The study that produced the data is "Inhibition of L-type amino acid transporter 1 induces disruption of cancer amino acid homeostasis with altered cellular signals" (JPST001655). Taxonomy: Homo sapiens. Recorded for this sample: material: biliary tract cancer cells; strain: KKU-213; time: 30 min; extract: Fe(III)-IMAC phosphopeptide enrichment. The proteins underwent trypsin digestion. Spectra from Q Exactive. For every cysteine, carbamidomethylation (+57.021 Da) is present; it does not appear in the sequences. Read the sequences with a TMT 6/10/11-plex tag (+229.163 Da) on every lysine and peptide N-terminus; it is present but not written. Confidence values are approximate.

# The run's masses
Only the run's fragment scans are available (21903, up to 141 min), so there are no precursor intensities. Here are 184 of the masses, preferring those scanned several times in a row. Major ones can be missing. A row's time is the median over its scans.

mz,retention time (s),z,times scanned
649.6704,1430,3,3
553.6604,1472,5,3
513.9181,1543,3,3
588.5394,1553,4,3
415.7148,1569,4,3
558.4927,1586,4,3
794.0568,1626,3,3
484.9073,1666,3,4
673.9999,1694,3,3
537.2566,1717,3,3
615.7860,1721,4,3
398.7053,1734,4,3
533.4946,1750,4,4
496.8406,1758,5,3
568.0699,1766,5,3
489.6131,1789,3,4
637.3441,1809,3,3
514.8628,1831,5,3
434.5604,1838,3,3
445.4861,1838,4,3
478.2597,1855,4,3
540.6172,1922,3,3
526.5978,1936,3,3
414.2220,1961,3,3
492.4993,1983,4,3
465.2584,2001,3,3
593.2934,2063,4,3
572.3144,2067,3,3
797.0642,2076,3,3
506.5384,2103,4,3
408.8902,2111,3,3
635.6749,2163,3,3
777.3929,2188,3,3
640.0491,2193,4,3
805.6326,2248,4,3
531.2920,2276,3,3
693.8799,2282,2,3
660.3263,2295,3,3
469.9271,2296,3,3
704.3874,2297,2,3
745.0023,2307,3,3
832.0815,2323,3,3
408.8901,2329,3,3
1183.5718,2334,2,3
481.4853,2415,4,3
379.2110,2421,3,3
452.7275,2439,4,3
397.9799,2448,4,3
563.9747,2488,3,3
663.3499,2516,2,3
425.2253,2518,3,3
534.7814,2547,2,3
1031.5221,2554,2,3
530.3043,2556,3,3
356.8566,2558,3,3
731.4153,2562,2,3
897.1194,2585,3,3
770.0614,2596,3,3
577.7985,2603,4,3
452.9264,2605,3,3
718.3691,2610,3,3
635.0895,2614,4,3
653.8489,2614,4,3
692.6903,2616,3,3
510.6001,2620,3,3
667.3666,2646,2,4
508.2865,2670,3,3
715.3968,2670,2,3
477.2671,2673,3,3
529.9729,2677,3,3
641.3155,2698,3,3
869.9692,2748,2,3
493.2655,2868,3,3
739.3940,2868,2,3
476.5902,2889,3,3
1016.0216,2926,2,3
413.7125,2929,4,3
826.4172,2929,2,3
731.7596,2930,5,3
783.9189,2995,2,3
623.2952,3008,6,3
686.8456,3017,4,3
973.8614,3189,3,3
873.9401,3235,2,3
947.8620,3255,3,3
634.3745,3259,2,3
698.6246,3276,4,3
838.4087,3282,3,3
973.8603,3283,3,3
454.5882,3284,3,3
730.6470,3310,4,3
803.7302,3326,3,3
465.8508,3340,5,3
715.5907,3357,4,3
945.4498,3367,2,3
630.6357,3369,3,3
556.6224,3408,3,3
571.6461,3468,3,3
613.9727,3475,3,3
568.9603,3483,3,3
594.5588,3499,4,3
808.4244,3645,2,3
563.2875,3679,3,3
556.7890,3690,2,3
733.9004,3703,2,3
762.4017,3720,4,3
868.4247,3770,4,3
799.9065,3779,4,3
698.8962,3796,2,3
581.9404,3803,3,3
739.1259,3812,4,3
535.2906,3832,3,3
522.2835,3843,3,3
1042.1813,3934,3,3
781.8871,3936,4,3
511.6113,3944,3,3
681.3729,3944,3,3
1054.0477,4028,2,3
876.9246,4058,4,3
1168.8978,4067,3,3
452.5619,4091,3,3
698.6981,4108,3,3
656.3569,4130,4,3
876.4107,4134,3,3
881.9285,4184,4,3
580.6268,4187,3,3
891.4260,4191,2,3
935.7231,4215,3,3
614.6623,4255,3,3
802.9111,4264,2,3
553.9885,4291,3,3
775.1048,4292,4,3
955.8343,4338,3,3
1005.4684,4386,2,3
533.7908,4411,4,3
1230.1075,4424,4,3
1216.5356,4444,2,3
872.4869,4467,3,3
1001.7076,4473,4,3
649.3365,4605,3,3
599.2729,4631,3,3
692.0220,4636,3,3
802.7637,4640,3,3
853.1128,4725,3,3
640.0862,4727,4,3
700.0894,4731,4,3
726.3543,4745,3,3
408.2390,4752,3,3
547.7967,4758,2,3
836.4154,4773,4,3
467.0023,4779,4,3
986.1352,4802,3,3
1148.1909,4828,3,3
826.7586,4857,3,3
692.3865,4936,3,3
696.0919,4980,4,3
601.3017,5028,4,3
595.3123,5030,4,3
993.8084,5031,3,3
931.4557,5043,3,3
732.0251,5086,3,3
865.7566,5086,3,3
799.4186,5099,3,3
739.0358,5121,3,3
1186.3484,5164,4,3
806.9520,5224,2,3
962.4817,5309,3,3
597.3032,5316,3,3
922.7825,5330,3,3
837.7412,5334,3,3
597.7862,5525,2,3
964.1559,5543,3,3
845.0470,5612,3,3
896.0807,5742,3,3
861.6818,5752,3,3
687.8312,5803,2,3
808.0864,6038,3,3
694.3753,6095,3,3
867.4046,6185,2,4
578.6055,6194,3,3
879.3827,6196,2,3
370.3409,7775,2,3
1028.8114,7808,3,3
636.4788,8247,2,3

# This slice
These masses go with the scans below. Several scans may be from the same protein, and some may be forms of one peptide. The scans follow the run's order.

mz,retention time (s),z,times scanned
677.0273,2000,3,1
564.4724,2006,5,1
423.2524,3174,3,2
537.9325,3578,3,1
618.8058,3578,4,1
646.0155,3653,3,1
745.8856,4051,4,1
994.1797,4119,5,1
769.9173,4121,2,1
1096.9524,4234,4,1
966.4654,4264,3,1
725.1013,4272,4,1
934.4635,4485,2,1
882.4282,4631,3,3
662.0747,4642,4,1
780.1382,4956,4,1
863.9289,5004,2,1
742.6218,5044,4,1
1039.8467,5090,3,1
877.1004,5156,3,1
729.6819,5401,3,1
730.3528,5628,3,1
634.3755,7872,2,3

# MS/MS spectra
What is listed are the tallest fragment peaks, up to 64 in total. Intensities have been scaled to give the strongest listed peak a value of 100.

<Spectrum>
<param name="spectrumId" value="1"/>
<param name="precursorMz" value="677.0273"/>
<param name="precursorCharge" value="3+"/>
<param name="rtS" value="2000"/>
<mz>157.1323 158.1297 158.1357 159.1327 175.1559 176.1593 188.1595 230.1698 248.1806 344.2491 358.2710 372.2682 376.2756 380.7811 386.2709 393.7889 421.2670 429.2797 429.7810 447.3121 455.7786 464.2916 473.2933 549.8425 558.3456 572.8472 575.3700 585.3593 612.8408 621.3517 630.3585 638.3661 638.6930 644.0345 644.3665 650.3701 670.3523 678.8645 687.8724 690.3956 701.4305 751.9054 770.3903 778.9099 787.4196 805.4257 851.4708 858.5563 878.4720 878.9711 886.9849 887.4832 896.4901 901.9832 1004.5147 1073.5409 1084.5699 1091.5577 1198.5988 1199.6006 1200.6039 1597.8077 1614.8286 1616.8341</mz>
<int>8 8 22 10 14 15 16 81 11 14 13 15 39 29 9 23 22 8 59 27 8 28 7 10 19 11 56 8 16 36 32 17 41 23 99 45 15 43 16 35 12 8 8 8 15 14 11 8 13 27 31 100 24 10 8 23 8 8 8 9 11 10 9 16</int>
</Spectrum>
Peptide matches:
  RKDS(+79.97)AQDDQAK (99%)
Source protein: Protein flightless-1 homolog (FLII, Q13045)
Fragment ions: 230.17 [intact tag], 372.27 [b2^2], 376.28 [y1], 386.27 [b1], 421.27 [b3-NH3^2], 429.78 [b3^2], 447.31 [y2], 464.29 [b4-H3PO4^2], 473.29 [int KD], 558.35 [y3-NH3], 575.37 [y3], 621.35 [b7-H3PO4^2], 644.37 [precursor-H3PO4^3], 678.86 [b8-H3PO4^2], 690.40 [y4], 787.42 [y5-H2O], 805.43 [y5], 858.56 [b3], 1004.51 [y7], 1073.54 [y8-H3PO4]

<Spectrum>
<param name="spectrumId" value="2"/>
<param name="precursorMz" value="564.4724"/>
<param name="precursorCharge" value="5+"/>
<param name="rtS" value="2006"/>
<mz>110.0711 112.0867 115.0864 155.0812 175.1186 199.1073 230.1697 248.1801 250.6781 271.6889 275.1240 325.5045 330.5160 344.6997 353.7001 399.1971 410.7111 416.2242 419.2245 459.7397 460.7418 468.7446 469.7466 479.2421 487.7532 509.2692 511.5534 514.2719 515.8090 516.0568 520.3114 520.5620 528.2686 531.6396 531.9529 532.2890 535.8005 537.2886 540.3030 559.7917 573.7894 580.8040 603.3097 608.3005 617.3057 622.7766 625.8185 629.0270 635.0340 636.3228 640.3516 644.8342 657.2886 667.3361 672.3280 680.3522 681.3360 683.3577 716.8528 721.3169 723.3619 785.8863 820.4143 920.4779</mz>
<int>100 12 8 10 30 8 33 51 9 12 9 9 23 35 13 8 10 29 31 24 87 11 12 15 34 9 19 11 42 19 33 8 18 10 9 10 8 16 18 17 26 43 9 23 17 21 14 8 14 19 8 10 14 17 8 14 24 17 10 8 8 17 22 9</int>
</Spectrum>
Peptide matches:
  TSNRYS(+79.97)PESQAQSVHHQRPGSR (95%)
Source protein: Nuclear receptor corepressor 1 (NCOR1, O75376)
Fragment ions: 110.07 [imm. H], 112.09 [imm. R-NH3], 155.08 [int PG], 175.12 [y1], 230.17 [intact tag], 275.12 [int HH], 325.50 [y8^3], 344.70 [b4^2], 399.20 [y4-NH3], 410.71 [y7-NH3^2], 416.22 [y4], 419.22 [y7^2], 460.74 [b6-H3PO4^2], 479.24 [y8-NH3^2], 487.75 [y8^2], 509.27 [b7-H3PO4^2], 532.29 [b3], 537.29 [y9^2], 573.79 [b8-H3PO4^2], 580.80 [y10^2], 617.31 [b9-H3PO4^2], 622.78 [b8^2], 636.32 [y11-NH3^2], 644.83 [y11^2], 657.29 [b9-H2O^2], 680.35 [y12^2], 681.34 [b10-H3PO4^2], 683.36 [y6-NH3], 716.85 [b11-H3PO4^2], 721.32 [b10-H2O^2], 820.41 [y7-NH3], 920.48 [b6-H3PO4]

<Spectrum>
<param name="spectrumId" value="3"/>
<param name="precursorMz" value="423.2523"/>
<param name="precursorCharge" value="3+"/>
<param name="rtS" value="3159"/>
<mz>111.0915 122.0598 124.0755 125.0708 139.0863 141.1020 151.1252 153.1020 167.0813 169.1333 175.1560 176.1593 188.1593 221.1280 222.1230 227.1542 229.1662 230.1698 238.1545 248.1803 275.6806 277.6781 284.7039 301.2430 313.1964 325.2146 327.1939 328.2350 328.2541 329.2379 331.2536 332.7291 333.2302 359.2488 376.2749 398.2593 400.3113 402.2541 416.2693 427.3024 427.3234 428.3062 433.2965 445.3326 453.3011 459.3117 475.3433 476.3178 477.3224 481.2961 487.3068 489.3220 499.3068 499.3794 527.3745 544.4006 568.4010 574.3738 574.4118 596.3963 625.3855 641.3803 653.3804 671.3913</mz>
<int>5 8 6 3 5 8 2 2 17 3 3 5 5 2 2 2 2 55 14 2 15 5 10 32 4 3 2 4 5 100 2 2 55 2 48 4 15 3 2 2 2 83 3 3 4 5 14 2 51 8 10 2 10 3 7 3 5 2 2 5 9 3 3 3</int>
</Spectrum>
Peptide matches:
  VVVS(+79.97)PTK (98%)
Source protein: Nucleolin (NCL, P19338)
Fragment ions: 230.17 [intact tag], 301.24 [a1], 329.24 [b1], 359.25 [y1-NH3], 376.27 [y1], 400.31 [a2], 428.31 [b2], 459.31 [y2-H2O], 477.32 [y2], 499.38 [a3], 527.37 [b3], 574.37 [y3], 596.40 [b4-H3PO4]

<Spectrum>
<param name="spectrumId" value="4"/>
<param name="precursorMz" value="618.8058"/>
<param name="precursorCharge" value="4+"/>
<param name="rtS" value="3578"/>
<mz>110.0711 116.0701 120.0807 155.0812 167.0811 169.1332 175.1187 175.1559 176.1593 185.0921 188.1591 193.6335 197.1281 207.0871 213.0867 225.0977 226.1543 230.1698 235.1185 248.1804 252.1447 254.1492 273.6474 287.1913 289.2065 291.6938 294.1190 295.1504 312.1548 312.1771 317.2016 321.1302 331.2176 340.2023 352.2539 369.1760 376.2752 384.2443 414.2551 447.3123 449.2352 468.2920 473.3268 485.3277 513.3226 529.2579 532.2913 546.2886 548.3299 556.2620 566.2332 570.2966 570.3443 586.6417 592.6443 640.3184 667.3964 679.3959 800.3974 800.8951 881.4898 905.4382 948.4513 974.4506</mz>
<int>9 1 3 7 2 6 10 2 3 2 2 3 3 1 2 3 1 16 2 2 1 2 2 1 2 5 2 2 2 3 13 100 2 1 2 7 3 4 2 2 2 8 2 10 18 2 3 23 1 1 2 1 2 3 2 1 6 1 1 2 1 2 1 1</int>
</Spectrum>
Peptide matches:
  SPVPGVDPVVSHS(+79.97)PFDPHHR (98%)
Source protein: Nuclear receptor corepressor 1 (NCOR1, O75376)
Fragment ions: 110.07 [imm. H], 120.08 [imm. F], 175.12 [y1], 230.17 [intact tag], 254.15 [int VPG], 273.65 [y4^2], 289.21 [a1], 295.15 [y2-NH3], 312.15 [int VDP], 312.18 [y2], 317.20 [b1], 369.18 [int PGVD], 414.26 [b2], 449.24 [y3], 485.33 [a3], 513.32 [b3], 529.26 [y4-NH3], 546.29 [y4], 556.26 [y9-H3PO4^2], 667.40 [b5], 881.49 [b7], 905.44 [y7], 974.45 [y8-H3PO4]

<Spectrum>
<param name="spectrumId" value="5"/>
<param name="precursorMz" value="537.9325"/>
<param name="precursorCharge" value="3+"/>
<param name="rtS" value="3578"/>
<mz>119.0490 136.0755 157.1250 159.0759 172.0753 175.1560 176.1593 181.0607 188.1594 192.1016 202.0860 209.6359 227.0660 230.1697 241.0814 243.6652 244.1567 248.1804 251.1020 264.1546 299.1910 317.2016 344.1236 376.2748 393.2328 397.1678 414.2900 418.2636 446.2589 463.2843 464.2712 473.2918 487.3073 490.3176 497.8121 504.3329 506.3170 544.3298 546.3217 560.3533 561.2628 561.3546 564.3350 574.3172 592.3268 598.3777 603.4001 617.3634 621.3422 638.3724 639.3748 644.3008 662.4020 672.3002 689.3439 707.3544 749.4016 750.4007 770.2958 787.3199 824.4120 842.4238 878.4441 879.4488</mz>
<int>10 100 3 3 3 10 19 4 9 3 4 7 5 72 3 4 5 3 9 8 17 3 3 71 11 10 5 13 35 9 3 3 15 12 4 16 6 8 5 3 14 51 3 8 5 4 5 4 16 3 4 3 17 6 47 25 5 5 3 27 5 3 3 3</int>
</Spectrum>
Peptide matches:
  S(+79.97)FQDYTGQK (99%)
Source protein: Zinc finger CCHC domain-containing protein 17 (ZCCHC17, Q9NP64)
Fragment ions: 136.08 [imm. Y], 159.08 [int TG], 230.17 [intact tag], 244.16 [y2-NH3^2], 376.27 [y1], 397.17 [b1], 446.26 [b2-H3PO4], 487.31 [y2-NH3], 504.33 [y2], 544.33 [y3-NH3], 561.35 [y3], 574.32 [b3-H3PO4], 644.30 [a3], 662.40 [y4], 672.30 [b3], 689.34 [b4-H3PO4], 770.30 [b4-NH3], 787.32 [b4]
Another precursor seems to contribute: YIDQEELNK, 3+, precursor 537.30. Ions: 490.32 [y2], 506.32 [b2], 603.40 [y3], 621.34 [b3], 749.40 [b4], 878.44 [b5]

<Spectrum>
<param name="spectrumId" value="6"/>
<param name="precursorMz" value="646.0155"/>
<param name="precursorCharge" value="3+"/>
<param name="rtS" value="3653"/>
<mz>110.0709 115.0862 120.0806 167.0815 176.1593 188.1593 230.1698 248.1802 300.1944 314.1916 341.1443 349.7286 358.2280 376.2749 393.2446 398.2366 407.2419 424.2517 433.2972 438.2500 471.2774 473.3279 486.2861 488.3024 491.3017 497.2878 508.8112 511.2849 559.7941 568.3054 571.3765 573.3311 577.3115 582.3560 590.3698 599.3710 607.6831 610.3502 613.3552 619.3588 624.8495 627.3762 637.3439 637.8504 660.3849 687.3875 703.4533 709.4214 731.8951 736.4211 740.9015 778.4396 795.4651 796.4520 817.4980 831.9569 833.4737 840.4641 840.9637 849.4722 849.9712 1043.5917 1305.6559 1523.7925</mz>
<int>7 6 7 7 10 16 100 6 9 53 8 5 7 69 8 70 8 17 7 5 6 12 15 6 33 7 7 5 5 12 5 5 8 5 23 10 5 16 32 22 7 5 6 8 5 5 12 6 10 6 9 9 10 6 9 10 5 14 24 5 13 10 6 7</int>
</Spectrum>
Peptide matches:
  PGSRVS(+79.97)PENLVDK (99%)
Source protein: Nuclear receptor corepressor 1 (NCOR1, O75376)
Fragment ions: 230.17 [intact tag], 314.19 [b4^2], 341.14 [int PEN], 376.27 [y1], 398.24 [b6-H3PO4^2], 471.28 [b3], 491.30 [y2], 511.28 [b8-H3PO4^2], 568.31 [b9-H3PO4^2], 590.37 [y3], 610.35 [b4-NH3], 613.36 [precursor-H3PO4^3], 624.85 [b10-H3PO4^2], 627.38 [b4], 703.45 [y4], 709.42 [b5-NH3], 731.90 [b12-H3PO4^2], 795.47 [b6-H3PO4], 817.50 [y5], 1043.59 [y7]

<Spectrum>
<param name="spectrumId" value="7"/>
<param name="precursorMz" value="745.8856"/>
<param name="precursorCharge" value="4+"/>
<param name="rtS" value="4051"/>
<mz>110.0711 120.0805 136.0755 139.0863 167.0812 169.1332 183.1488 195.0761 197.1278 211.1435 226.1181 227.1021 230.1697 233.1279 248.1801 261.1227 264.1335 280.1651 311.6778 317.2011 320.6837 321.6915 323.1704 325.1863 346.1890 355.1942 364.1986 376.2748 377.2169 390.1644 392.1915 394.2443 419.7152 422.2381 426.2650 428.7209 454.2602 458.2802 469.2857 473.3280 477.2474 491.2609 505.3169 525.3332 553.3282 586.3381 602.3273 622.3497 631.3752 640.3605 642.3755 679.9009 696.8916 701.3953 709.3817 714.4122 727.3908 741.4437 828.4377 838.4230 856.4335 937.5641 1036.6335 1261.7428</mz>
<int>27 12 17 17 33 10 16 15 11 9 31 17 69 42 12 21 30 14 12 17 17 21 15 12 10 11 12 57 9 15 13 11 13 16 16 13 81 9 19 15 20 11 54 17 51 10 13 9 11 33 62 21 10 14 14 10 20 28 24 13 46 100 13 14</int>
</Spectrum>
Peptide matches:
  SHVSSEPYEPIS(+79.97)PPQVPVVHEK (98%)
Source protein: Nuclear receptor corepressor 1 (NCOR1, O75376)
Fragment ions: 110.07 [imm. H], 136.08 [imm. Y], 169.13 [int VP-CO], 183.15 [int PI-CO], 197.13 [int VP], 211.14 [int PI], 226.12 [int PQ], 227.10 [int EP], 230.17 [intact tag], 233.13 [int PY-CO], 261.12 [int PY], 311.68 [b4-H2O^2], 317.20 [b1], 320.68 [b4^2], 321.69 [y3^2], 323.17 [int PPQ], 325.19 [int PQV], 355.19 [b5-H2O^2], 364.20 [b5^2], 376.27 [y1], 390.16 [int EPY], 419.72 [b6-H2O^2], 422.24 [int PPQV], 426.27 [a2], 428.72 [b6^2], 454.26 [b2], 469.29 [y6^2], 477.25 [b7^2], 505.32 [y2], 525.33 [a3], 553.33 [b3], 622.35 [b4-H2O], 631.38 [y9^2], 640.36 [b4], 642.38 [y3], 679.90 [y10^2], 709.38 [b5-H2O], 714.41 [y11-H3PO4^2], 727.39 [b5], 741.44 [y4], 828.44 [a6], 838.42 [b6-H2O], 856.43 [b6], 937.56 [y6], 1036.63 [y7], 1261.74 [y9]

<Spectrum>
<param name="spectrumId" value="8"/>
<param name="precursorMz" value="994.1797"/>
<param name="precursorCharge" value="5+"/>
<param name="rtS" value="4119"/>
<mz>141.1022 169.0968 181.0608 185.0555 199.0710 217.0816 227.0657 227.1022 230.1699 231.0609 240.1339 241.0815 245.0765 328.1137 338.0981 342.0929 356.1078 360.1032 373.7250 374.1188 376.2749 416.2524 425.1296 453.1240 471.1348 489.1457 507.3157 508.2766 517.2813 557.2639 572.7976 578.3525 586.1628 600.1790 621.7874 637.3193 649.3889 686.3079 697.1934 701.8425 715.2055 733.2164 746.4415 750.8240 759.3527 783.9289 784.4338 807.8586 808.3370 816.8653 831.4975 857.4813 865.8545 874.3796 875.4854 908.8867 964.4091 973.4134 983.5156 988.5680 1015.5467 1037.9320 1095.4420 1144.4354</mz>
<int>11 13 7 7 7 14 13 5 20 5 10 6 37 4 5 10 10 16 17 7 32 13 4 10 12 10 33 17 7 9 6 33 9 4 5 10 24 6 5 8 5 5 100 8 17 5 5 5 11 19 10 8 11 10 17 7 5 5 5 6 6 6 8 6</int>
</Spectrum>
Peptide matches:
  KEDS(+79.97)DEEEDDDS(+79.97)EEDEEDDEDEDEDEDEIEPAAMK (90%)
Source protein: Nucleolin (NCL, P19338)
Fragment ions: 141.10 [int PA-CO], 169.10 [int PA], 217.08 [int ED-CO], 227.07 [int ED-H2O], 227.10 [int EP], 230.17 [intact tag], 231.06 [int DD], 240.13 [int PAA], 245.08 [int ED], 342.09 [int EDD-H2O], 356.11 [int DEE-H2O], 360.10 [int EDD], 373.73 [y5^2], 374.12 [int DEE], 376.27 [y1], 416.25 [b3^2], 489.15 [int EEDD], 507.32 [y2], 508.28 [b5-H3PO4^2], 557.26 [b5^2], 572.80 [b6-H3PO4^2], 578.35 [y3], 621.79 [b6^2], 637.32 [b7-H3PO4^2], 649.39 [y4], 686.31 [b7^2], 701.84 [b8-H3PO4^2], 746.44 [y5], 750.82 [b8^2], 759.35 [b9-H3PO4^2], 808.34 [b9^2], 816.87 [b10-H3PO4^2], 831.50 [b3], 857.48 [y6-H2O], 865.85 [b10^2], 874.38 [b11-H3PO4^2], 875.49 [y6], 988.57 [y7], 1015.55 [b5-H3PO4], 1144.44 [b15-H3PO4^2]

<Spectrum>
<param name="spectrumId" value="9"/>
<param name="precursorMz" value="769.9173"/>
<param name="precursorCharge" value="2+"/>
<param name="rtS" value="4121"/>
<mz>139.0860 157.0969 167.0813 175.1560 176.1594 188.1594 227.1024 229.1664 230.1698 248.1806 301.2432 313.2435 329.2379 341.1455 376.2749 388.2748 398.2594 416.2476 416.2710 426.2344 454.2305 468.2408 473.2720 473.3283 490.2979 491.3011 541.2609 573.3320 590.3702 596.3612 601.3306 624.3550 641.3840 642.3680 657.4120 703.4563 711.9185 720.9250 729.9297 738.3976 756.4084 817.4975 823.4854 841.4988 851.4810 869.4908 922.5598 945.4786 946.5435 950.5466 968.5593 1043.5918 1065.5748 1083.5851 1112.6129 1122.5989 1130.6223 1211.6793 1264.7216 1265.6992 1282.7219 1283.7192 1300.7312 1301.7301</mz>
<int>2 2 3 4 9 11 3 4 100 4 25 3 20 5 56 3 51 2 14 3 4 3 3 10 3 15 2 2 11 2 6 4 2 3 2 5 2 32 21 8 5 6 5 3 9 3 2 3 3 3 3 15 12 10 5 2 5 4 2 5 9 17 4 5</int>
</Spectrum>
Against scan 6, the neutral mass is about 397.20 Da lighter. The peaks in common include scan 6's y1, y2, y3, y4, y5 and y7.
Peptide matches:
  VS(+79.97)PENLVDK (99%)
Source protein: Nuclear receptor corepressor 1 (NCOR1, O75376)
Fragment ions: 227.10 [int PE], 230.17 [intact tag], 301.24 [a1], 329.24 [b1], 341.15 [int PEN], 376.27 [y1], 398.26 [b2-H3PO4], 454.23 [int PENL], 468.24 [a2], 491.30 [y2], 590.37 [y3], 624.36 [b4-H3PO4], 703.46 [y4], 720.93 [precursor-H3PO4^2], 738.40 [b5-H3PO4], 817.50 [y5], 851.48 [b6-H3PO4], 946.54 [y6], 950.55 [b7-H3PO4], 1043.59 [y7], 1065.57 [b8-H3PO4], 1112.61 [y8-H3PO4]

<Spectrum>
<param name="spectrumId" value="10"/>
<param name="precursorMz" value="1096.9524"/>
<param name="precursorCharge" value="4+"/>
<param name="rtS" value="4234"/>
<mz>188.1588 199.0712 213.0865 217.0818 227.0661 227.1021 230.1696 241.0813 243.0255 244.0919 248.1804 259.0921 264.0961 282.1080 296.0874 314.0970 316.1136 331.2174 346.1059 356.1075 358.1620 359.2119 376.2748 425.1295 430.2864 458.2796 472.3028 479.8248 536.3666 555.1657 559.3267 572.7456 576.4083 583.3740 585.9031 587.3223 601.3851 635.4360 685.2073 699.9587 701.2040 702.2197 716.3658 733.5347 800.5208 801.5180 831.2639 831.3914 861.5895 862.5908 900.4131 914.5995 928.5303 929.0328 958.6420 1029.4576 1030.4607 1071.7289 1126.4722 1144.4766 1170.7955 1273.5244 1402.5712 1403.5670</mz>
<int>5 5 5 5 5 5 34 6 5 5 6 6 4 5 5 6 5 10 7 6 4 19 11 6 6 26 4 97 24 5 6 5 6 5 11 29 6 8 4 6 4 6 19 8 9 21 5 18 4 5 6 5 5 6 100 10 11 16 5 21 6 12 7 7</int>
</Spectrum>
Peptide matches:
  EVEEDS(+79.97)EDEEM(+15.99)S(+79.97)EDEEDDS(+79.97)SGEEVVIPQKK (55%)
  EVEEDS(+79.97)EDEEM(+15.99)S(+79.97)EDEEDDSS(+79.97)GEEVVIPQKK (40%)
Source protein: Nucleolin (NCL, P19338)
Fragment ions for the leading candidate: 230.17 [intact tag], 241.08 [int EE-H2O], 259.09 [int EE], 316.11 [int GEE], 331.22 [a1], 358.16 [int VEE], 359.21 [b1], 376.27 [y1], 430.29 [a2], 458.28 [b2], 479.82 [y4^2], 536.37 [y5^2], 559.33 [a3], 583.37 [int PQK], 585.90 [y6^2], 587.32 [b3], 635.44 [y7^2], 699.96 [y8^2], 716.37 [b4], 733.53 [y2], 831.39 [b5], 861.59 [y3], 900.41 [b6-H3PO4], 928.53 [y13-H3PO4^2], 929.03 [y13-H3PO4^2 iso1], 958.64 [y4], 1029.46 [b7-H3PO4], 1030.46 [b7-H3PO4 iso1], 1071.73 [y5], 1144.48 [b8-H3PO4], 1170.80 [y6], 1273.52 [b9-H3PO4], 1402.57 [b10-H3PO4], 1403.57 [b10-H3PO4 iso1]

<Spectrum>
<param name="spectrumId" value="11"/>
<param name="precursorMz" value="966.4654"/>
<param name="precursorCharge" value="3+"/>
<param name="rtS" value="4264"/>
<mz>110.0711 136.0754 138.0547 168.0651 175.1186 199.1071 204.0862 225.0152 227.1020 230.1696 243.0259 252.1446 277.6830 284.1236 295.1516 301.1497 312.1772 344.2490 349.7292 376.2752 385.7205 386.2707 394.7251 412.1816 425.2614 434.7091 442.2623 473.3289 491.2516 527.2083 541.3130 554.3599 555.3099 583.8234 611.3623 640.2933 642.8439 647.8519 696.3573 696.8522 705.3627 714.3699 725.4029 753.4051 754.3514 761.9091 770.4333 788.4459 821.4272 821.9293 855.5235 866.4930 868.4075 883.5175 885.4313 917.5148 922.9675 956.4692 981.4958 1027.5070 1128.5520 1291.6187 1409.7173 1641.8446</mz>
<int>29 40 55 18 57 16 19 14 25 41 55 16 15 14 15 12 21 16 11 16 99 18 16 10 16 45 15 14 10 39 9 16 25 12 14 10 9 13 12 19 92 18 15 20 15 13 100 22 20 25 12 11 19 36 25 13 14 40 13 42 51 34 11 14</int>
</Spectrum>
Peptide matches:
  RVS(+79.97)TDLPEGQDVYTAACNSVIHR (95%)
Source protein: Probable E3 ubiquitin-protein ligase HERC1 (HERC1, Q15751)
Fragment ions: 110.07 [imm. H], 136.08 [imm. Y], 175.12 [y1], 199.11 [int PE-CO], 227.10 [int PE], 230.17 [intact tag], 277.68 [b3-H3PO4^2], 284.12 [int PEG], 295.15 [y2-NH3], 301.15 [int NSV], 312.18 [y2], 385.72 [b5-H3PO4^2], 386.27 [b1], 412.18 [int PEGQ], 425.26 [y3], 434.71 [b5^2], 442.26 [b6-H3PO4^2], 491.25 [b6^2], 527.21 [int PEGQD], 554.36 [b3-H3PO4], 555.31 [b8-H3PO4^2], 583.82 [b9-H3PO4^2], 611.36 [y5], 647.85 [b10-H3PO4^2], 705.36 [b11-H3PO4^2], 725.40 [y6], 754.35 [b11^2], 770.43 [b5-H3PO4], 868.41 [b5], 883.52 [b6-H3PO4], 885.43 [y7], 956.47 [y8], 981.50 [b6], 1027.51 [y9], 1128.55 [y10], 1291.62 [y11], 1409.72 [b11-H3PO4]

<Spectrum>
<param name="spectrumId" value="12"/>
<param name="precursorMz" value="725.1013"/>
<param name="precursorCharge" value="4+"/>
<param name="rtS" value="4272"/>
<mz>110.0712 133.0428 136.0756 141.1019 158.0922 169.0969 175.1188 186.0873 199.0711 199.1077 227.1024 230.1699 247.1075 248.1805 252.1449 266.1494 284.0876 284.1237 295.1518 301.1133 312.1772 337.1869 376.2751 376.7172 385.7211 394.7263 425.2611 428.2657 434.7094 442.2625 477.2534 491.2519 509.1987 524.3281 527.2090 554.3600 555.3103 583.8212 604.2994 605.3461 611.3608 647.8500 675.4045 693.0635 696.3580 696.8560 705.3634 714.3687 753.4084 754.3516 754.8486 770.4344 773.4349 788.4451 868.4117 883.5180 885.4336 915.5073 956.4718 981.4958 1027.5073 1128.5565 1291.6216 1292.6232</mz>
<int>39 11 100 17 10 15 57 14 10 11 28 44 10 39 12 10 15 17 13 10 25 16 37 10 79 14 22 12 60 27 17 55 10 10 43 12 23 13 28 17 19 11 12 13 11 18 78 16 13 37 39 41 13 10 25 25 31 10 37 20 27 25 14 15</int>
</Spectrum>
The same neutral mass as scan 11, at another charge and at about the same time. The peaks in common include scan 11's y2, y3, y5, y7, y8, y9, y10 and y11.
Peptide matches:
  RVS(+79.97)TDLPEGQDVYTAACNSVIHR (75%)
  RVST(+79.97)DLPEGQDVYTAACNSVIHR (20%)
Source protein: Probable E3 ubiquitin-protein ligase HERC1 (HERC1, Q15751)
Fragment ions for the leading candidate: 110.07 [imm. H], 133.04 [imm. C(cam)], 136.08 [imm. Y], 158.09 [y1-NH3], 175.12 [y1], 186.09 [int GQ], 199.11 [int PE-CO], 227.10 [int PE], 230.17 [intact tag], 284.12 [int PEG], 295.15 [y2-NH3], 301.11 [int GQD], 312.18 [y2], 385.72 [b5-H3PO4^2], 425.26 [y3], 434.71 [b5^2], 442.26 [b6-H3PO4^2], 491.25 [b6^2], 524.33 [y4], 527.21 [int PEGQD], 554.36 [b3-H3PO4], 555.31 [b8-H3PO4^2], 583.82 [b9-H3PO4^2], 604.30 [b8^2], 611.36 [y5], 647.85 [b10-H3PO4^2], 705.36 [b11-H3PO4^2], 754.35 [b11^2], 754.85 [b11^2 iso1], 770.43 [b5-H3PO4], 868.41 [b5], 883.52 [b6-H3PO4], 885.43 [y7], 956.47 [y8], 981.50 [b6], 1027.51 [y9], 1128.56 [y10], 1291.62 [y11], 1292.62 [y11 iso1]

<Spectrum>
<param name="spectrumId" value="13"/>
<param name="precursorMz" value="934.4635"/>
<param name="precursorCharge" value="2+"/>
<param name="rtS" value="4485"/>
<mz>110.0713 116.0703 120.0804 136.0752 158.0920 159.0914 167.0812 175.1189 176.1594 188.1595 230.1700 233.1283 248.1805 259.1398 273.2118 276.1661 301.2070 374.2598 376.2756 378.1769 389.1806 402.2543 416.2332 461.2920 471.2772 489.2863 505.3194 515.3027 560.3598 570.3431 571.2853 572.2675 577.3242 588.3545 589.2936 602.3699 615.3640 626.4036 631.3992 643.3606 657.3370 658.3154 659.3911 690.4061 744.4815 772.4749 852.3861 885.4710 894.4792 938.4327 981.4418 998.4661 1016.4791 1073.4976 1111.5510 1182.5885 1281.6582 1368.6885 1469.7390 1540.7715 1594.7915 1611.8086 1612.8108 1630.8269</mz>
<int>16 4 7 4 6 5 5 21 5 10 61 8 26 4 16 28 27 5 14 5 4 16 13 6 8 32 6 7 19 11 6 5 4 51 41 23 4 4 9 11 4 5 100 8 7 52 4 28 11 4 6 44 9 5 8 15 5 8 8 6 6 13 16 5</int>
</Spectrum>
Peptide matches:
  ATSVALPGWS(+79.97)PSETR (99%)
Source protein: Serine/threonine-protein kinase N2 (PKN2, Q16513)
Fragment ions: 158.09 [y1-NH3], 159.09 [imm. W], 175.12 [y1], 230.17 [intact tag], 259.14 [y2-NH3], 273.21 [a1], 276.17 [y2], 301.21 [b1], 374.26 [a2], 402.25 [b2], 461.29 [a3], 471.28 [b3-H2O], 489.29 [b3], 560.36 [a4], 570.34 [b4-H2O], 571.29 [y5-H2O], 572.27 [y5-NH3], 588.35 [b4], 589.29 [y5], 631.40 [a5], 658.32 [y6-H3PO4], 659.39 [b5], 744.48 [a6], 772.47 [b6], 885.47 [precursor-H3PO4^2], 998.47 [y9-H3PO4], 1111.55 [y10-H3PO4], 1182.59 [y11-H3PO4], 1281.66 [y12-H3PO4], 1368.69 [y13-H3PO4], 1469.74 [y14-H3PO4]

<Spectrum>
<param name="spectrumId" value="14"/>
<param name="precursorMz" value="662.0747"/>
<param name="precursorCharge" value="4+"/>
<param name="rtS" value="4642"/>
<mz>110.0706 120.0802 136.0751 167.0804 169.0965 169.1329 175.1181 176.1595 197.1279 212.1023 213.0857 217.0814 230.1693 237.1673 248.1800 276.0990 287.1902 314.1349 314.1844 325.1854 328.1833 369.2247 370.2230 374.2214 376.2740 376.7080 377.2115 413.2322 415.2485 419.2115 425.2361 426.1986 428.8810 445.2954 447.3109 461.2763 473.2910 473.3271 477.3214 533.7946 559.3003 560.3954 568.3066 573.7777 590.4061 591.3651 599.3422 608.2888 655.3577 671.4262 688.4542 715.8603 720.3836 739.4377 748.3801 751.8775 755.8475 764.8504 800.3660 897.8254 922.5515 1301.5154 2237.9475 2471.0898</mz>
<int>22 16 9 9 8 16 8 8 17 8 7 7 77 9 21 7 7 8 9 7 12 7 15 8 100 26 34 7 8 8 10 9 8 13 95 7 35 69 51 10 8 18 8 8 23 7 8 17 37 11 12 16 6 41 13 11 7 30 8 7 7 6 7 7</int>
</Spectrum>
Peptide matches:
  GAGVRS(+79.97)PPDS(+79.97)PTDALM(+15.99)QLAK (95%)
Source protein: Isoform 2 of Talin-1 (TLN1, Q9Y490-2)
Fragment ions: 230.17 [intact tag], 287.19 [b1], 314.13 [int PTD], 370.22 [b6-H3PO4^2], 376.27 [y1], 415.25 [b3], 419.21 [b6^2], 447.31 [y2], 560.40 [y3], 573.78 [b9^2], 608.29 [b10-H3PO4^2], 671.43 [y4-NH3], 688.45 [y4], 739.44 [b6-H3PO4], 764.85 [b13-H3PO4^2], 800.37 [b14-H3PO4^2]

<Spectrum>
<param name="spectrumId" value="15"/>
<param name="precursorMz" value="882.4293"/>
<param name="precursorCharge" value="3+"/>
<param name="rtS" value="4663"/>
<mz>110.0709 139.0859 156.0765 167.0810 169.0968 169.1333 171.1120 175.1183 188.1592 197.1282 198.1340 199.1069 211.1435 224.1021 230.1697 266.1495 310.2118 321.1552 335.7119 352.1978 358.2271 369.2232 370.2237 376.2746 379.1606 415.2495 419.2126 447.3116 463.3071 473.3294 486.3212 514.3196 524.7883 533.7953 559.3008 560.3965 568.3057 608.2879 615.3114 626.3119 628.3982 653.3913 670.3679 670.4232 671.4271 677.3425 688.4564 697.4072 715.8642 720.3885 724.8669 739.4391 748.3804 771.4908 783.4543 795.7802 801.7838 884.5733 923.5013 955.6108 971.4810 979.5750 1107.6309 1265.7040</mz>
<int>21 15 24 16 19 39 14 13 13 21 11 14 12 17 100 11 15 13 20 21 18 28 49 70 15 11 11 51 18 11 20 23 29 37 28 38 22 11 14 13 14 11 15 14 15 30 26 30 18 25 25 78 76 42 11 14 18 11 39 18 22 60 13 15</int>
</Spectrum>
The same neutral mass as scan 14, in a different charge state and at about the same time. The peaks in common include that scan's b3, b6^2, y1, y2, y3 and y4.
Peptide matches:
  GAGVRS(+79.97)PPDS(+79.97)PTDALM(+15.99)QLAK (90%)
  GAGVRS(+79.97)PPDSPT(+79.97)DALM(+15.99)QLAK (10%)
Source protein: Isoform 2 of Talin-1 (TLN1, Q9Y490-2)
Fragment ions for the leading candidate: 230.17 [intact tag], 335.71 [b5^2], 358.23 [b2], 370.22 [b6-H3PO4^2], 376.27 [y1], 415.25 [b3], 419.21 [b6^2], 447.31 [y2], 486.32 [a4], 514.32 [b4], 524.79 [b9-H3PO4^2], 559.30 [y8-NH3^2], 560.40 [y3], 608.29 [b10-H3PO4^2], 653.39 [b5-NH3], 670.42 [b5], 671.43 [y4-NH3], 688.46 [y4], 739.44 [b6-H3PO4], 771.49 [y5-CH4SO], 884.57 [y6-CH4SO], 955.61 [y7-CH4SO]

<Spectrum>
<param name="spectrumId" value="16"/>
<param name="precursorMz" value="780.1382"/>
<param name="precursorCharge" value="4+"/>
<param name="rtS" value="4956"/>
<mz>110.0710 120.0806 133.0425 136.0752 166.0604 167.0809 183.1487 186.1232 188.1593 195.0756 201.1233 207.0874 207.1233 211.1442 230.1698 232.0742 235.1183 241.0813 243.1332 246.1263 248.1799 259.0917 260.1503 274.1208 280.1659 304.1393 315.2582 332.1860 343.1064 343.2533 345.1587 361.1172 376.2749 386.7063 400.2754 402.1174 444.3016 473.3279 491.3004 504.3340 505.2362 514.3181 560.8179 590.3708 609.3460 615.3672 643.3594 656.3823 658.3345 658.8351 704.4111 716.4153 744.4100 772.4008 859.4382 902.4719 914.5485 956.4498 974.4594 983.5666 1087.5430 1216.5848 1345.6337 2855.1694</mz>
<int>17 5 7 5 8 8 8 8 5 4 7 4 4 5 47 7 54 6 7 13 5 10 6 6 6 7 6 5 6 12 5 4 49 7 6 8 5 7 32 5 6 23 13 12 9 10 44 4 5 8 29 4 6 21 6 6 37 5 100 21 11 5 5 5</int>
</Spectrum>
Peptide matches:
  IGNEESDLEEACILPHS(+79.97)PINVDK (99%)
Source protein: E3 ubiquitin-protein ligase HERC2 (HERC2, O95714) (or a close relative)
Fragment ions: 110.07 [imm. H], 133.04 [imm. C(cam)], 183.15 [int LP-CO], 207.12 [int PH-CO], 211.14 [int LP], 230.17 [intact tag], 232.07 [int AC], 235.12 [int PH], 241.08 [int EE-H2O], 243.13 [int LE], 246.13 [int CI-CO], 259.09 [int EE], 274.12 [int CI], 315.26 [a1], 343.11 [int EAC-H2O], 343.25 [b1], 345.16 [int ACI], 361.12 [int EAC], 376.27 [y1], 400.28 [b2], 402.12 [int PHS(+79.97)], 491.30 [y2], 514.32 [b3], 560.82 [y8-H3PO4^2], 590.37 [y3], 609.35 [y9-H3PO4^2], 615.37 [a4], 643.36 [b4], 658.33 [y9^2], 704.41 [y4], 744.41 [a5], 772.40 [b5], 859.44 [b6], 914.55 [y6], 956.45 [b7-H2O], 974.46 [b7], 983.57 [y7-H3PO4], 1087.54 [b8], 1216.58 [b9], 1345.63 [b10]

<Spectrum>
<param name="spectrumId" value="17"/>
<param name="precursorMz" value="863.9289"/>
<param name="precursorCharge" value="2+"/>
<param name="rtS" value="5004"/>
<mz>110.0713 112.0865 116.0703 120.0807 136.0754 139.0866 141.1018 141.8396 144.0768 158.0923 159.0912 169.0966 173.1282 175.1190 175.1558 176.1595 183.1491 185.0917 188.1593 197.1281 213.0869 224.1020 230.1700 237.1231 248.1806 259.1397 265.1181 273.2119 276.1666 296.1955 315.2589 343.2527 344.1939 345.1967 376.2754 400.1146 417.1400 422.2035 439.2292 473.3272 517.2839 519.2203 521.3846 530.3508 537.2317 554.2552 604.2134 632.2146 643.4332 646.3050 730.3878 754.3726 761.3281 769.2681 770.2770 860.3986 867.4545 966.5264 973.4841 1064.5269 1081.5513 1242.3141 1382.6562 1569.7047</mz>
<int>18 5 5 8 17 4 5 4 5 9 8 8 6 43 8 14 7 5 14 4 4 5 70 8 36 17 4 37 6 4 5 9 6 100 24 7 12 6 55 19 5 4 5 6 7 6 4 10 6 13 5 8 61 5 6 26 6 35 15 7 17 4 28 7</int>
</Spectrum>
Peptide matches:
  N(+0.98)WDDVLTVDYTR (99%)
Source protein: Protein flightless-1 homolog (FLII, Q13045)
Fragment ions: 112.09 [imm. R-NH3], 136.08 [imm. Y], 158.09 [y1-NH3], 159.09 [imm. W], 175.12 [y1], 230.17 [intact tag], 237.12 [int YT-CO], 259.14 [y2-NH3], 265.12 [int YT], 276.17 [y2], 345.20 [b1], 417.14 [int WDD], 422.20 [y3-NH3], 439.23 [y3], 537.23 [y4-NH3], 554.26 [y4], 646.31 [b3], 754.37 [y6], 761.33 [b4], 860.40 [b5], 867.45 [y7], 966.53 [y8], 973.48 [b6], 1064.53 [y9-NH3], 1081.55 [y9], 1382.66 [y11]

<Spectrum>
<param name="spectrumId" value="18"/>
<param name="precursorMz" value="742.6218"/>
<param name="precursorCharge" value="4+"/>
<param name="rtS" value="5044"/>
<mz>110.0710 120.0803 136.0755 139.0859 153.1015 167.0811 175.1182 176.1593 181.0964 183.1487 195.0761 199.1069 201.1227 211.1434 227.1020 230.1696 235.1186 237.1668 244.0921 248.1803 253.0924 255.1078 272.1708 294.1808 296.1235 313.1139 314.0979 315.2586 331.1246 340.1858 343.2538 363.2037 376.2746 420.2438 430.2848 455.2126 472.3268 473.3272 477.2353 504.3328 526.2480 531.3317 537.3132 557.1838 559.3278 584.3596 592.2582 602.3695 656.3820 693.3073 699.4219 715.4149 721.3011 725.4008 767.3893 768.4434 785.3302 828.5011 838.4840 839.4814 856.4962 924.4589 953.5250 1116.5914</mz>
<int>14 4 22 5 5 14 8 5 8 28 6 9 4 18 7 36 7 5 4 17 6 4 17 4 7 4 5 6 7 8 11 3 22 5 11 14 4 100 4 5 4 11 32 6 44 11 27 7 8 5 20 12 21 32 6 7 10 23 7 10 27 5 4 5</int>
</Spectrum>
Peptide matches:
  LSEPSLPIEDSQDLYNAS(+79.97)PEPK (99%)
Source protein: Claspin (CLSPN, Q9HAW4)
Fragment ions: 136.08 [imm. Y], 183.15 [int LP-CO], 199.11 [int EP-CO], 201.12 [int SL], 211.14 [int LP], 227.10 [int EP], 230.17 [intact tag], 237.17 [y2^2], 244.09 [int QD], 313.11 [int DSQ-H2O], 315.26 [a1], 331.12 [int DSQ], 340.19 [int PIE], 343.25 [b1], 376.27 [y1], 420.24 [y6-H3PO4^2], 430.28 [b2], 455.21 [int PIED], 473.33 [y2], 526.25 [y7^2], 531.33 [a3], 559.33 [b3], 584.36 [y3-H2O], 602.37 [y3], 656.38 [b4], 699.42 [y4], 725.40 [b5-H2O], 768.44 [y5-H3PO4], 828.50 [a6], 838.48 [b6-H2O], 839.48 [y6-H3PO4], 856.50 [b6], 953.53 [y7-H3PO4], 1116.59 [y8-H3PO4]

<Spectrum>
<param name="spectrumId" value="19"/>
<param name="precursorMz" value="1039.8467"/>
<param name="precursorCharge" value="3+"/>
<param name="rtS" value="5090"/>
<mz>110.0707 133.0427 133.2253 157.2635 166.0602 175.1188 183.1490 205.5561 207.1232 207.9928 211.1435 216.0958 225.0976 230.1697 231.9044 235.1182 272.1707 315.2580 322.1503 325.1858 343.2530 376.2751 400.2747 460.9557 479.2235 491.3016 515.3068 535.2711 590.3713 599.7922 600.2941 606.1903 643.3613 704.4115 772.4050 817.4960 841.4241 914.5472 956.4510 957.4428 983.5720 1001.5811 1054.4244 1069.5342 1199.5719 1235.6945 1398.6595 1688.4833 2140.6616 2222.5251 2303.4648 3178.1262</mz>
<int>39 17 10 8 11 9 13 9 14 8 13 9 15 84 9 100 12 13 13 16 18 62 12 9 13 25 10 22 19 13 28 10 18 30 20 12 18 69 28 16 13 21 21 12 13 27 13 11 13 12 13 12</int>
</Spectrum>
The same neutral mass as scan 16, at another charge, but 2 min later. A modification may sit on another residue here, which would move the fragments between the two sites. The peaks in common include scan 16's b2, b4, b5, y1, y2, y3, y4 and y6.
Peptide matches:
  IGNEES(+79.97)DLEEACILPHSPINVDK (99%)
Source protein: E3 ubiquitin-protein ligase HERC2 (HERC2, O95714) (or a close relative)
Fragment ions: 110.07 [imm. H], 133.04 [imm. C(cam)], 183.15 [int LP-CO], 207.12 [int PH-CO], 211.14 [int LP], 225.10 [int HS], 230.17 [intact tag], 235.12 [int PH], 315.26 [a1], 322.15 [int PHS], 325.19 [int PIN], 343.25 [b1], 376.28 [y1], 400.27 [b2], 491.30 [y2], 590.37 [y3], 643.36 [b4], 704.41 [y4], 772.41 [b5], 817.50 [y5], 841.42 [b6-H3PO4], 914.55 [y6], 956.45 [b7-H3PO4], 983.57 [y7-H2O], 1001.58 [y7], 1054.42 [b7], 1069.53 [b8-H3PO4], 1235.69 [y9], 1398.66 [b11-H3PO4]

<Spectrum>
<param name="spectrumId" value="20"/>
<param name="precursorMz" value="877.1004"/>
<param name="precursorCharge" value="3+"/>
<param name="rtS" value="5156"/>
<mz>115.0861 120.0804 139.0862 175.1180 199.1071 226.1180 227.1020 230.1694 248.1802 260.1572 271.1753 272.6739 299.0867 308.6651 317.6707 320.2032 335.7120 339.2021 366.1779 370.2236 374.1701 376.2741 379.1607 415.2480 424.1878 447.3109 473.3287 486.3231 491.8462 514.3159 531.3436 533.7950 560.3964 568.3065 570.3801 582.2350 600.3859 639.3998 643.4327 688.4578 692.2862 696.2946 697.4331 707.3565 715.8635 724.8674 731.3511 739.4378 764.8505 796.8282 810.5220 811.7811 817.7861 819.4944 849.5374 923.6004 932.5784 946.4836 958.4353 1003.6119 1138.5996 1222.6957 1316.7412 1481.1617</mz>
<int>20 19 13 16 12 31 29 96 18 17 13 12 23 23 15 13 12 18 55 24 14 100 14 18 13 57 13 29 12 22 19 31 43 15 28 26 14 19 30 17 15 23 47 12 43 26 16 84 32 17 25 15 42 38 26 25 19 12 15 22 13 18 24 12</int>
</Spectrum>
Compared with scan 15, this peptide measures about 15.99 Da lighter. Shared peaks include scan 15's b3, b4, b5^2, y1, y2, y3 and y4.
Peptide matches:
  GAGVRS(+79.97)PPDS(+79.97)PTDALMQLAK (70%)
  GAGVRS(+79.97)PPDSPT(+79.97)DALMQLAK (15%)
  GAGVRSPPDS(+79.97)PT(+79.97)DALMQLAK (10%)
Source protein: Isoform 2 of Talin-1 (TLN1, Q9Y490-2)
Fragment ions for the leading candidate: 230.17 [intact tag], 335.71 [b5^2], 370.22 [b6-H3PO4^2], 376.27 [y1], 415.25 [b3], 447.31 [y2], 486.32 [a4], 514.32 [b4], 560.40 [y3], 688.46 [y4], 739.44 [b6-H3PO4], 764.85 [b13-H3PO4^2], 819.49 [y5], 932.58 [y6], 1003.61 [y7], 1316.74 [y10]

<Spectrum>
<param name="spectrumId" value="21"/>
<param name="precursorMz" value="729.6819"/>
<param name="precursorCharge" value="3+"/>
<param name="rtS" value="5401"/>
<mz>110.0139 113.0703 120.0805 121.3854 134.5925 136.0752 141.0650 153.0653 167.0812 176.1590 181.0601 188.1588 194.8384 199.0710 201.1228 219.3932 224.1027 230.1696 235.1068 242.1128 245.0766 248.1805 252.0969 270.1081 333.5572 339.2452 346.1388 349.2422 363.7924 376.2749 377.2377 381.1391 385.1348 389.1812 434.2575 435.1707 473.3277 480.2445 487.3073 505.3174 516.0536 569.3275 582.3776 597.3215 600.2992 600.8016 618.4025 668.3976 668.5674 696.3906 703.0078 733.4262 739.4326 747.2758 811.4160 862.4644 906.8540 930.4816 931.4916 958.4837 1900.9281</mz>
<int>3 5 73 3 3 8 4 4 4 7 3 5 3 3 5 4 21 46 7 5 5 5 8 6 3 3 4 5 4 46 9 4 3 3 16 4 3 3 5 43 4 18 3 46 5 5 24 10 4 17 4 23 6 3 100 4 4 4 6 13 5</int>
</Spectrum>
Peptide matches:
  FGYVDFES(+79.97)AEDLEK (99%)
Source protein: Nucleolin (NCL, P19338)
Fragment ions: 120.08 [imm. F], 136.08 [imm. Y], 230.17 [intact tag], 245.08 [int ED], 349.24 [a1], 376.27 [y1], 377.24 [b1], 434.26 [b2], 487.31 [y2-H2O], 505.32 [y2], 569.33 [a3], 597.32 [b3], 618.40 [y3], 668.40 [a4], 696.39 [b4], 733.43 [y4], 811.42 [b5], 862.46 [y5], 958.48 [b6]

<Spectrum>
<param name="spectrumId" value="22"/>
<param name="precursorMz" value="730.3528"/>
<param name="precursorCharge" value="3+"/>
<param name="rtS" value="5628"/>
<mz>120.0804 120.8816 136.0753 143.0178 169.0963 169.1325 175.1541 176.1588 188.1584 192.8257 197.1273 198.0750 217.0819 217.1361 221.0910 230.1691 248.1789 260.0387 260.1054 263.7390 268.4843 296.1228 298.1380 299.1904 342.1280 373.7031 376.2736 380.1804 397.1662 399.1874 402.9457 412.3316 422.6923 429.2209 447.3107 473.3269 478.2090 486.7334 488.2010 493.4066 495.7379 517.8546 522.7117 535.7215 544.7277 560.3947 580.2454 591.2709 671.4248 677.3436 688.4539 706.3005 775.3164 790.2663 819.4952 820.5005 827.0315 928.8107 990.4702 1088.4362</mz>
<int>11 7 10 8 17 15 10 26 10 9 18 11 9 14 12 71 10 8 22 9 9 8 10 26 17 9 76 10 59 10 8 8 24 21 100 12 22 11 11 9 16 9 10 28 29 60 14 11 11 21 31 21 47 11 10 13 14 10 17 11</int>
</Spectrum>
Against scan 15, the neutral mass is about 456.23 Da lighter. Shared peaks include that scan's y1, y2, y3 and y4.
Peptide matches:
  S(+79.97)PPDS(+79.97)PTDALMQLAK (98%)
Source protein: Isoform 2 of Talin-1 (TLN1, Q9Y490-2)
Fragment ions: 230.17 [intact tag], 376.27 [y1], 397.17 [b1], 447.31 [y2], 560.39 [y3], 591.27 [b3], 671.42 [y4-NH3], 688.45 [y4], 706.30 [b4], 775.32 [b5-H3PO4], 819.50 [y5], 1088.44 [b8-H3PO4]

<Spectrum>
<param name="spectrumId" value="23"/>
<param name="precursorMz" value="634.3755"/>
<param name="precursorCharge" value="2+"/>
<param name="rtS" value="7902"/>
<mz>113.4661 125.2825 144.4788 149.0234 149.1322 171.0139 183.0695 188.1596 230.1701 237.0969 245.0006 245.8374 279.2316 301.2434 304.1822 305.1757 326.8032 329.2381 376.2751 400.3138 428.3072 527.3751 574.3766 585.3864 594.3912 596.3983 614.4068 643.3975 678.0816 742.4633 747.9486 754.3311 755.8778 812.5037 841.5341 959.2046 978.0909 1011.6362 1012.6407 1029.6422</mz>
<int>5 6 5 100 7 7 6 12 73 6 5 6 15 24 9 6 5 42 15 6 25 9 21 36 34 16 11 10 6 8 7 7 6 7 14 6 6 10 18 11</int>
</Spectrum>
Same neutral mass as scan 3, in a different charge state, but 79 min later. Shared peaks include that scan's b1, b2, b3, y1 and y3.
Peptide matches:
  VVVS(+79.97)PTK (98%)
Source protein: Nucleolin (NCL, P19338)
Fragment ions: 230.17 [intact tag], 301.24 [a1], 329.24 [b1], 376.28 [y1], 400.31 [a2], 428.31 [b2], 527.38 [b3], 574.38 [y3], 585.39 [precursor-H3PO4^2], 596.40 [b4-H3PO4], 643.40 [y4-H3PO4], 742.46 [y5-H3PO4], 841.53 [y6-H3PO4]

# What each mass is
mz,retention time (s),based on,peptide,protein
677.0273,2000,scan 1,RKDS(+79.97)AQDDQAK,FLII
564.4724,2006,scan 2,TSNRYS(+79.97)PESQAQSVHHQRPGSR,NCOR1
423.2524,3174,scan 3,VVVS(+79.97)PTK,NCL
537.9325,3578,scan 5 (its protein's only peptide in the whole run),S(+79.97)FQDYTGQK,ZCCHC17 (rests on one peptide)
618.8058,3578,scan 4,SPVPGVDPVVSHS(+79.97)PFDPHHR,NCOR1
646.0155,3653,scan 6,PGSRVS(+79.97)PENLVDK,NCOR1
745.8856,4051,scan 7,SHVSSEPYEPIS(+79.97)PPQVPVVHEK,NCOR1
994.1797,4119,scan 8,KEDS(+79.97)DEEEDDDS(+79.97)EEDEEDDEDEDEDEDEIEPAAMK,NCL
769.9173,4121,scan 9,VS(+79.97)PENLVDK,NCOR1
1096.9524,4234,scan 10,EVEEDS(+79.97)EDEEM(+15.99)S(+79.97)EDEEDDS(+79.97)SGEEVVIPQKK (site uncertain),NCL
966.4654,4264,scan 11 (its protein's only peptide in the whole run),RVS(+79.97)TDLPEGQDVYTAACNSVIHR,HERC1 (rests on one peptide)
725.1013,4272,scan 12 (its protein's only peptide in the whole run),RVS(+79.97)TDLPEGQDVYTAACNSVIHR (site uncertain),HERC1 (rests on one peptide)
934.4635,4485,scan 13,ATSVALPGWS(+79.97)PSETR,PKN2
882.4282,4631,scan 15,GAGVRS(+79.97)PPDS(+79.97)PTDALM(+15.99)QLAK (site uncertain),TLN1
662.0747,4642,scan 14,GAGVRS(+79.97)PPDS(+79.97)PTDALM(+15.99)QLAK,TLN1
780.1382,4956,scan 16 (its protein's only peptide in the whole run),IGNEESDLEEACILPHS(+79.97)PINVDK,HERC2 (or a close relative) (rests on one peptide)
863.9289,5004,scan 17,N(+0.98)WDDVLTVDYTR,FLII
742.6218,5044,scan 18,LSEPSLPIEDSQDLYNAS(+79.97)PEPK,CLSPN
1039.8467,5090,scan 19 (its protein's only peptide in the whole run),IGNEES(+79.97)DLEEACILPHSPINVDK,HERC2 (or a close relative) (rests on one peptide)
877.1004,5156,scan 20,GAGVRS(+79.97)PPDS(+79.97)PTDALMQLAK (site uncertain),TLN1
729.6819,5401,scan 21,FGYVDFES(+79.97)AEDLEK,NCL
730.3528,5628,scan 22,S(+79.97)PPDS(+79.97)PTDALMQLAK,TLN1
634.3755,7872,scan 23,VVVS(+79.97)PTK,NCL

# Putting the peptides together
- Scans 1 and 17: 2 peptides of Protein flightless-1 homolog (FLII, Q13045). These scans cover residues 433-443 and 837-848 of its 1269 residues.
- Scans 2, 4, 6, 7 and 9: 5 peptides of Nuclear receptor corepressor 1 (NCOR1, O75376). These scans cover residues 1533-1552, 2097-2127 and 2140-2161 of its 2440 residues.
- Scans 3, 8, 10, 21 and 23: 4 peptides of Nucleolin (NCL, P19338). These scans cover residues 23-52, 64-70, 142-176 and 349-362 of its 710 residues.
- Scans 14, 15, 20 and 22: 2 peptides of Isoform 2 of Talin-1 (TLN1, Q9Y490-2). These scans cover residues 671-690 of its 2558 residues.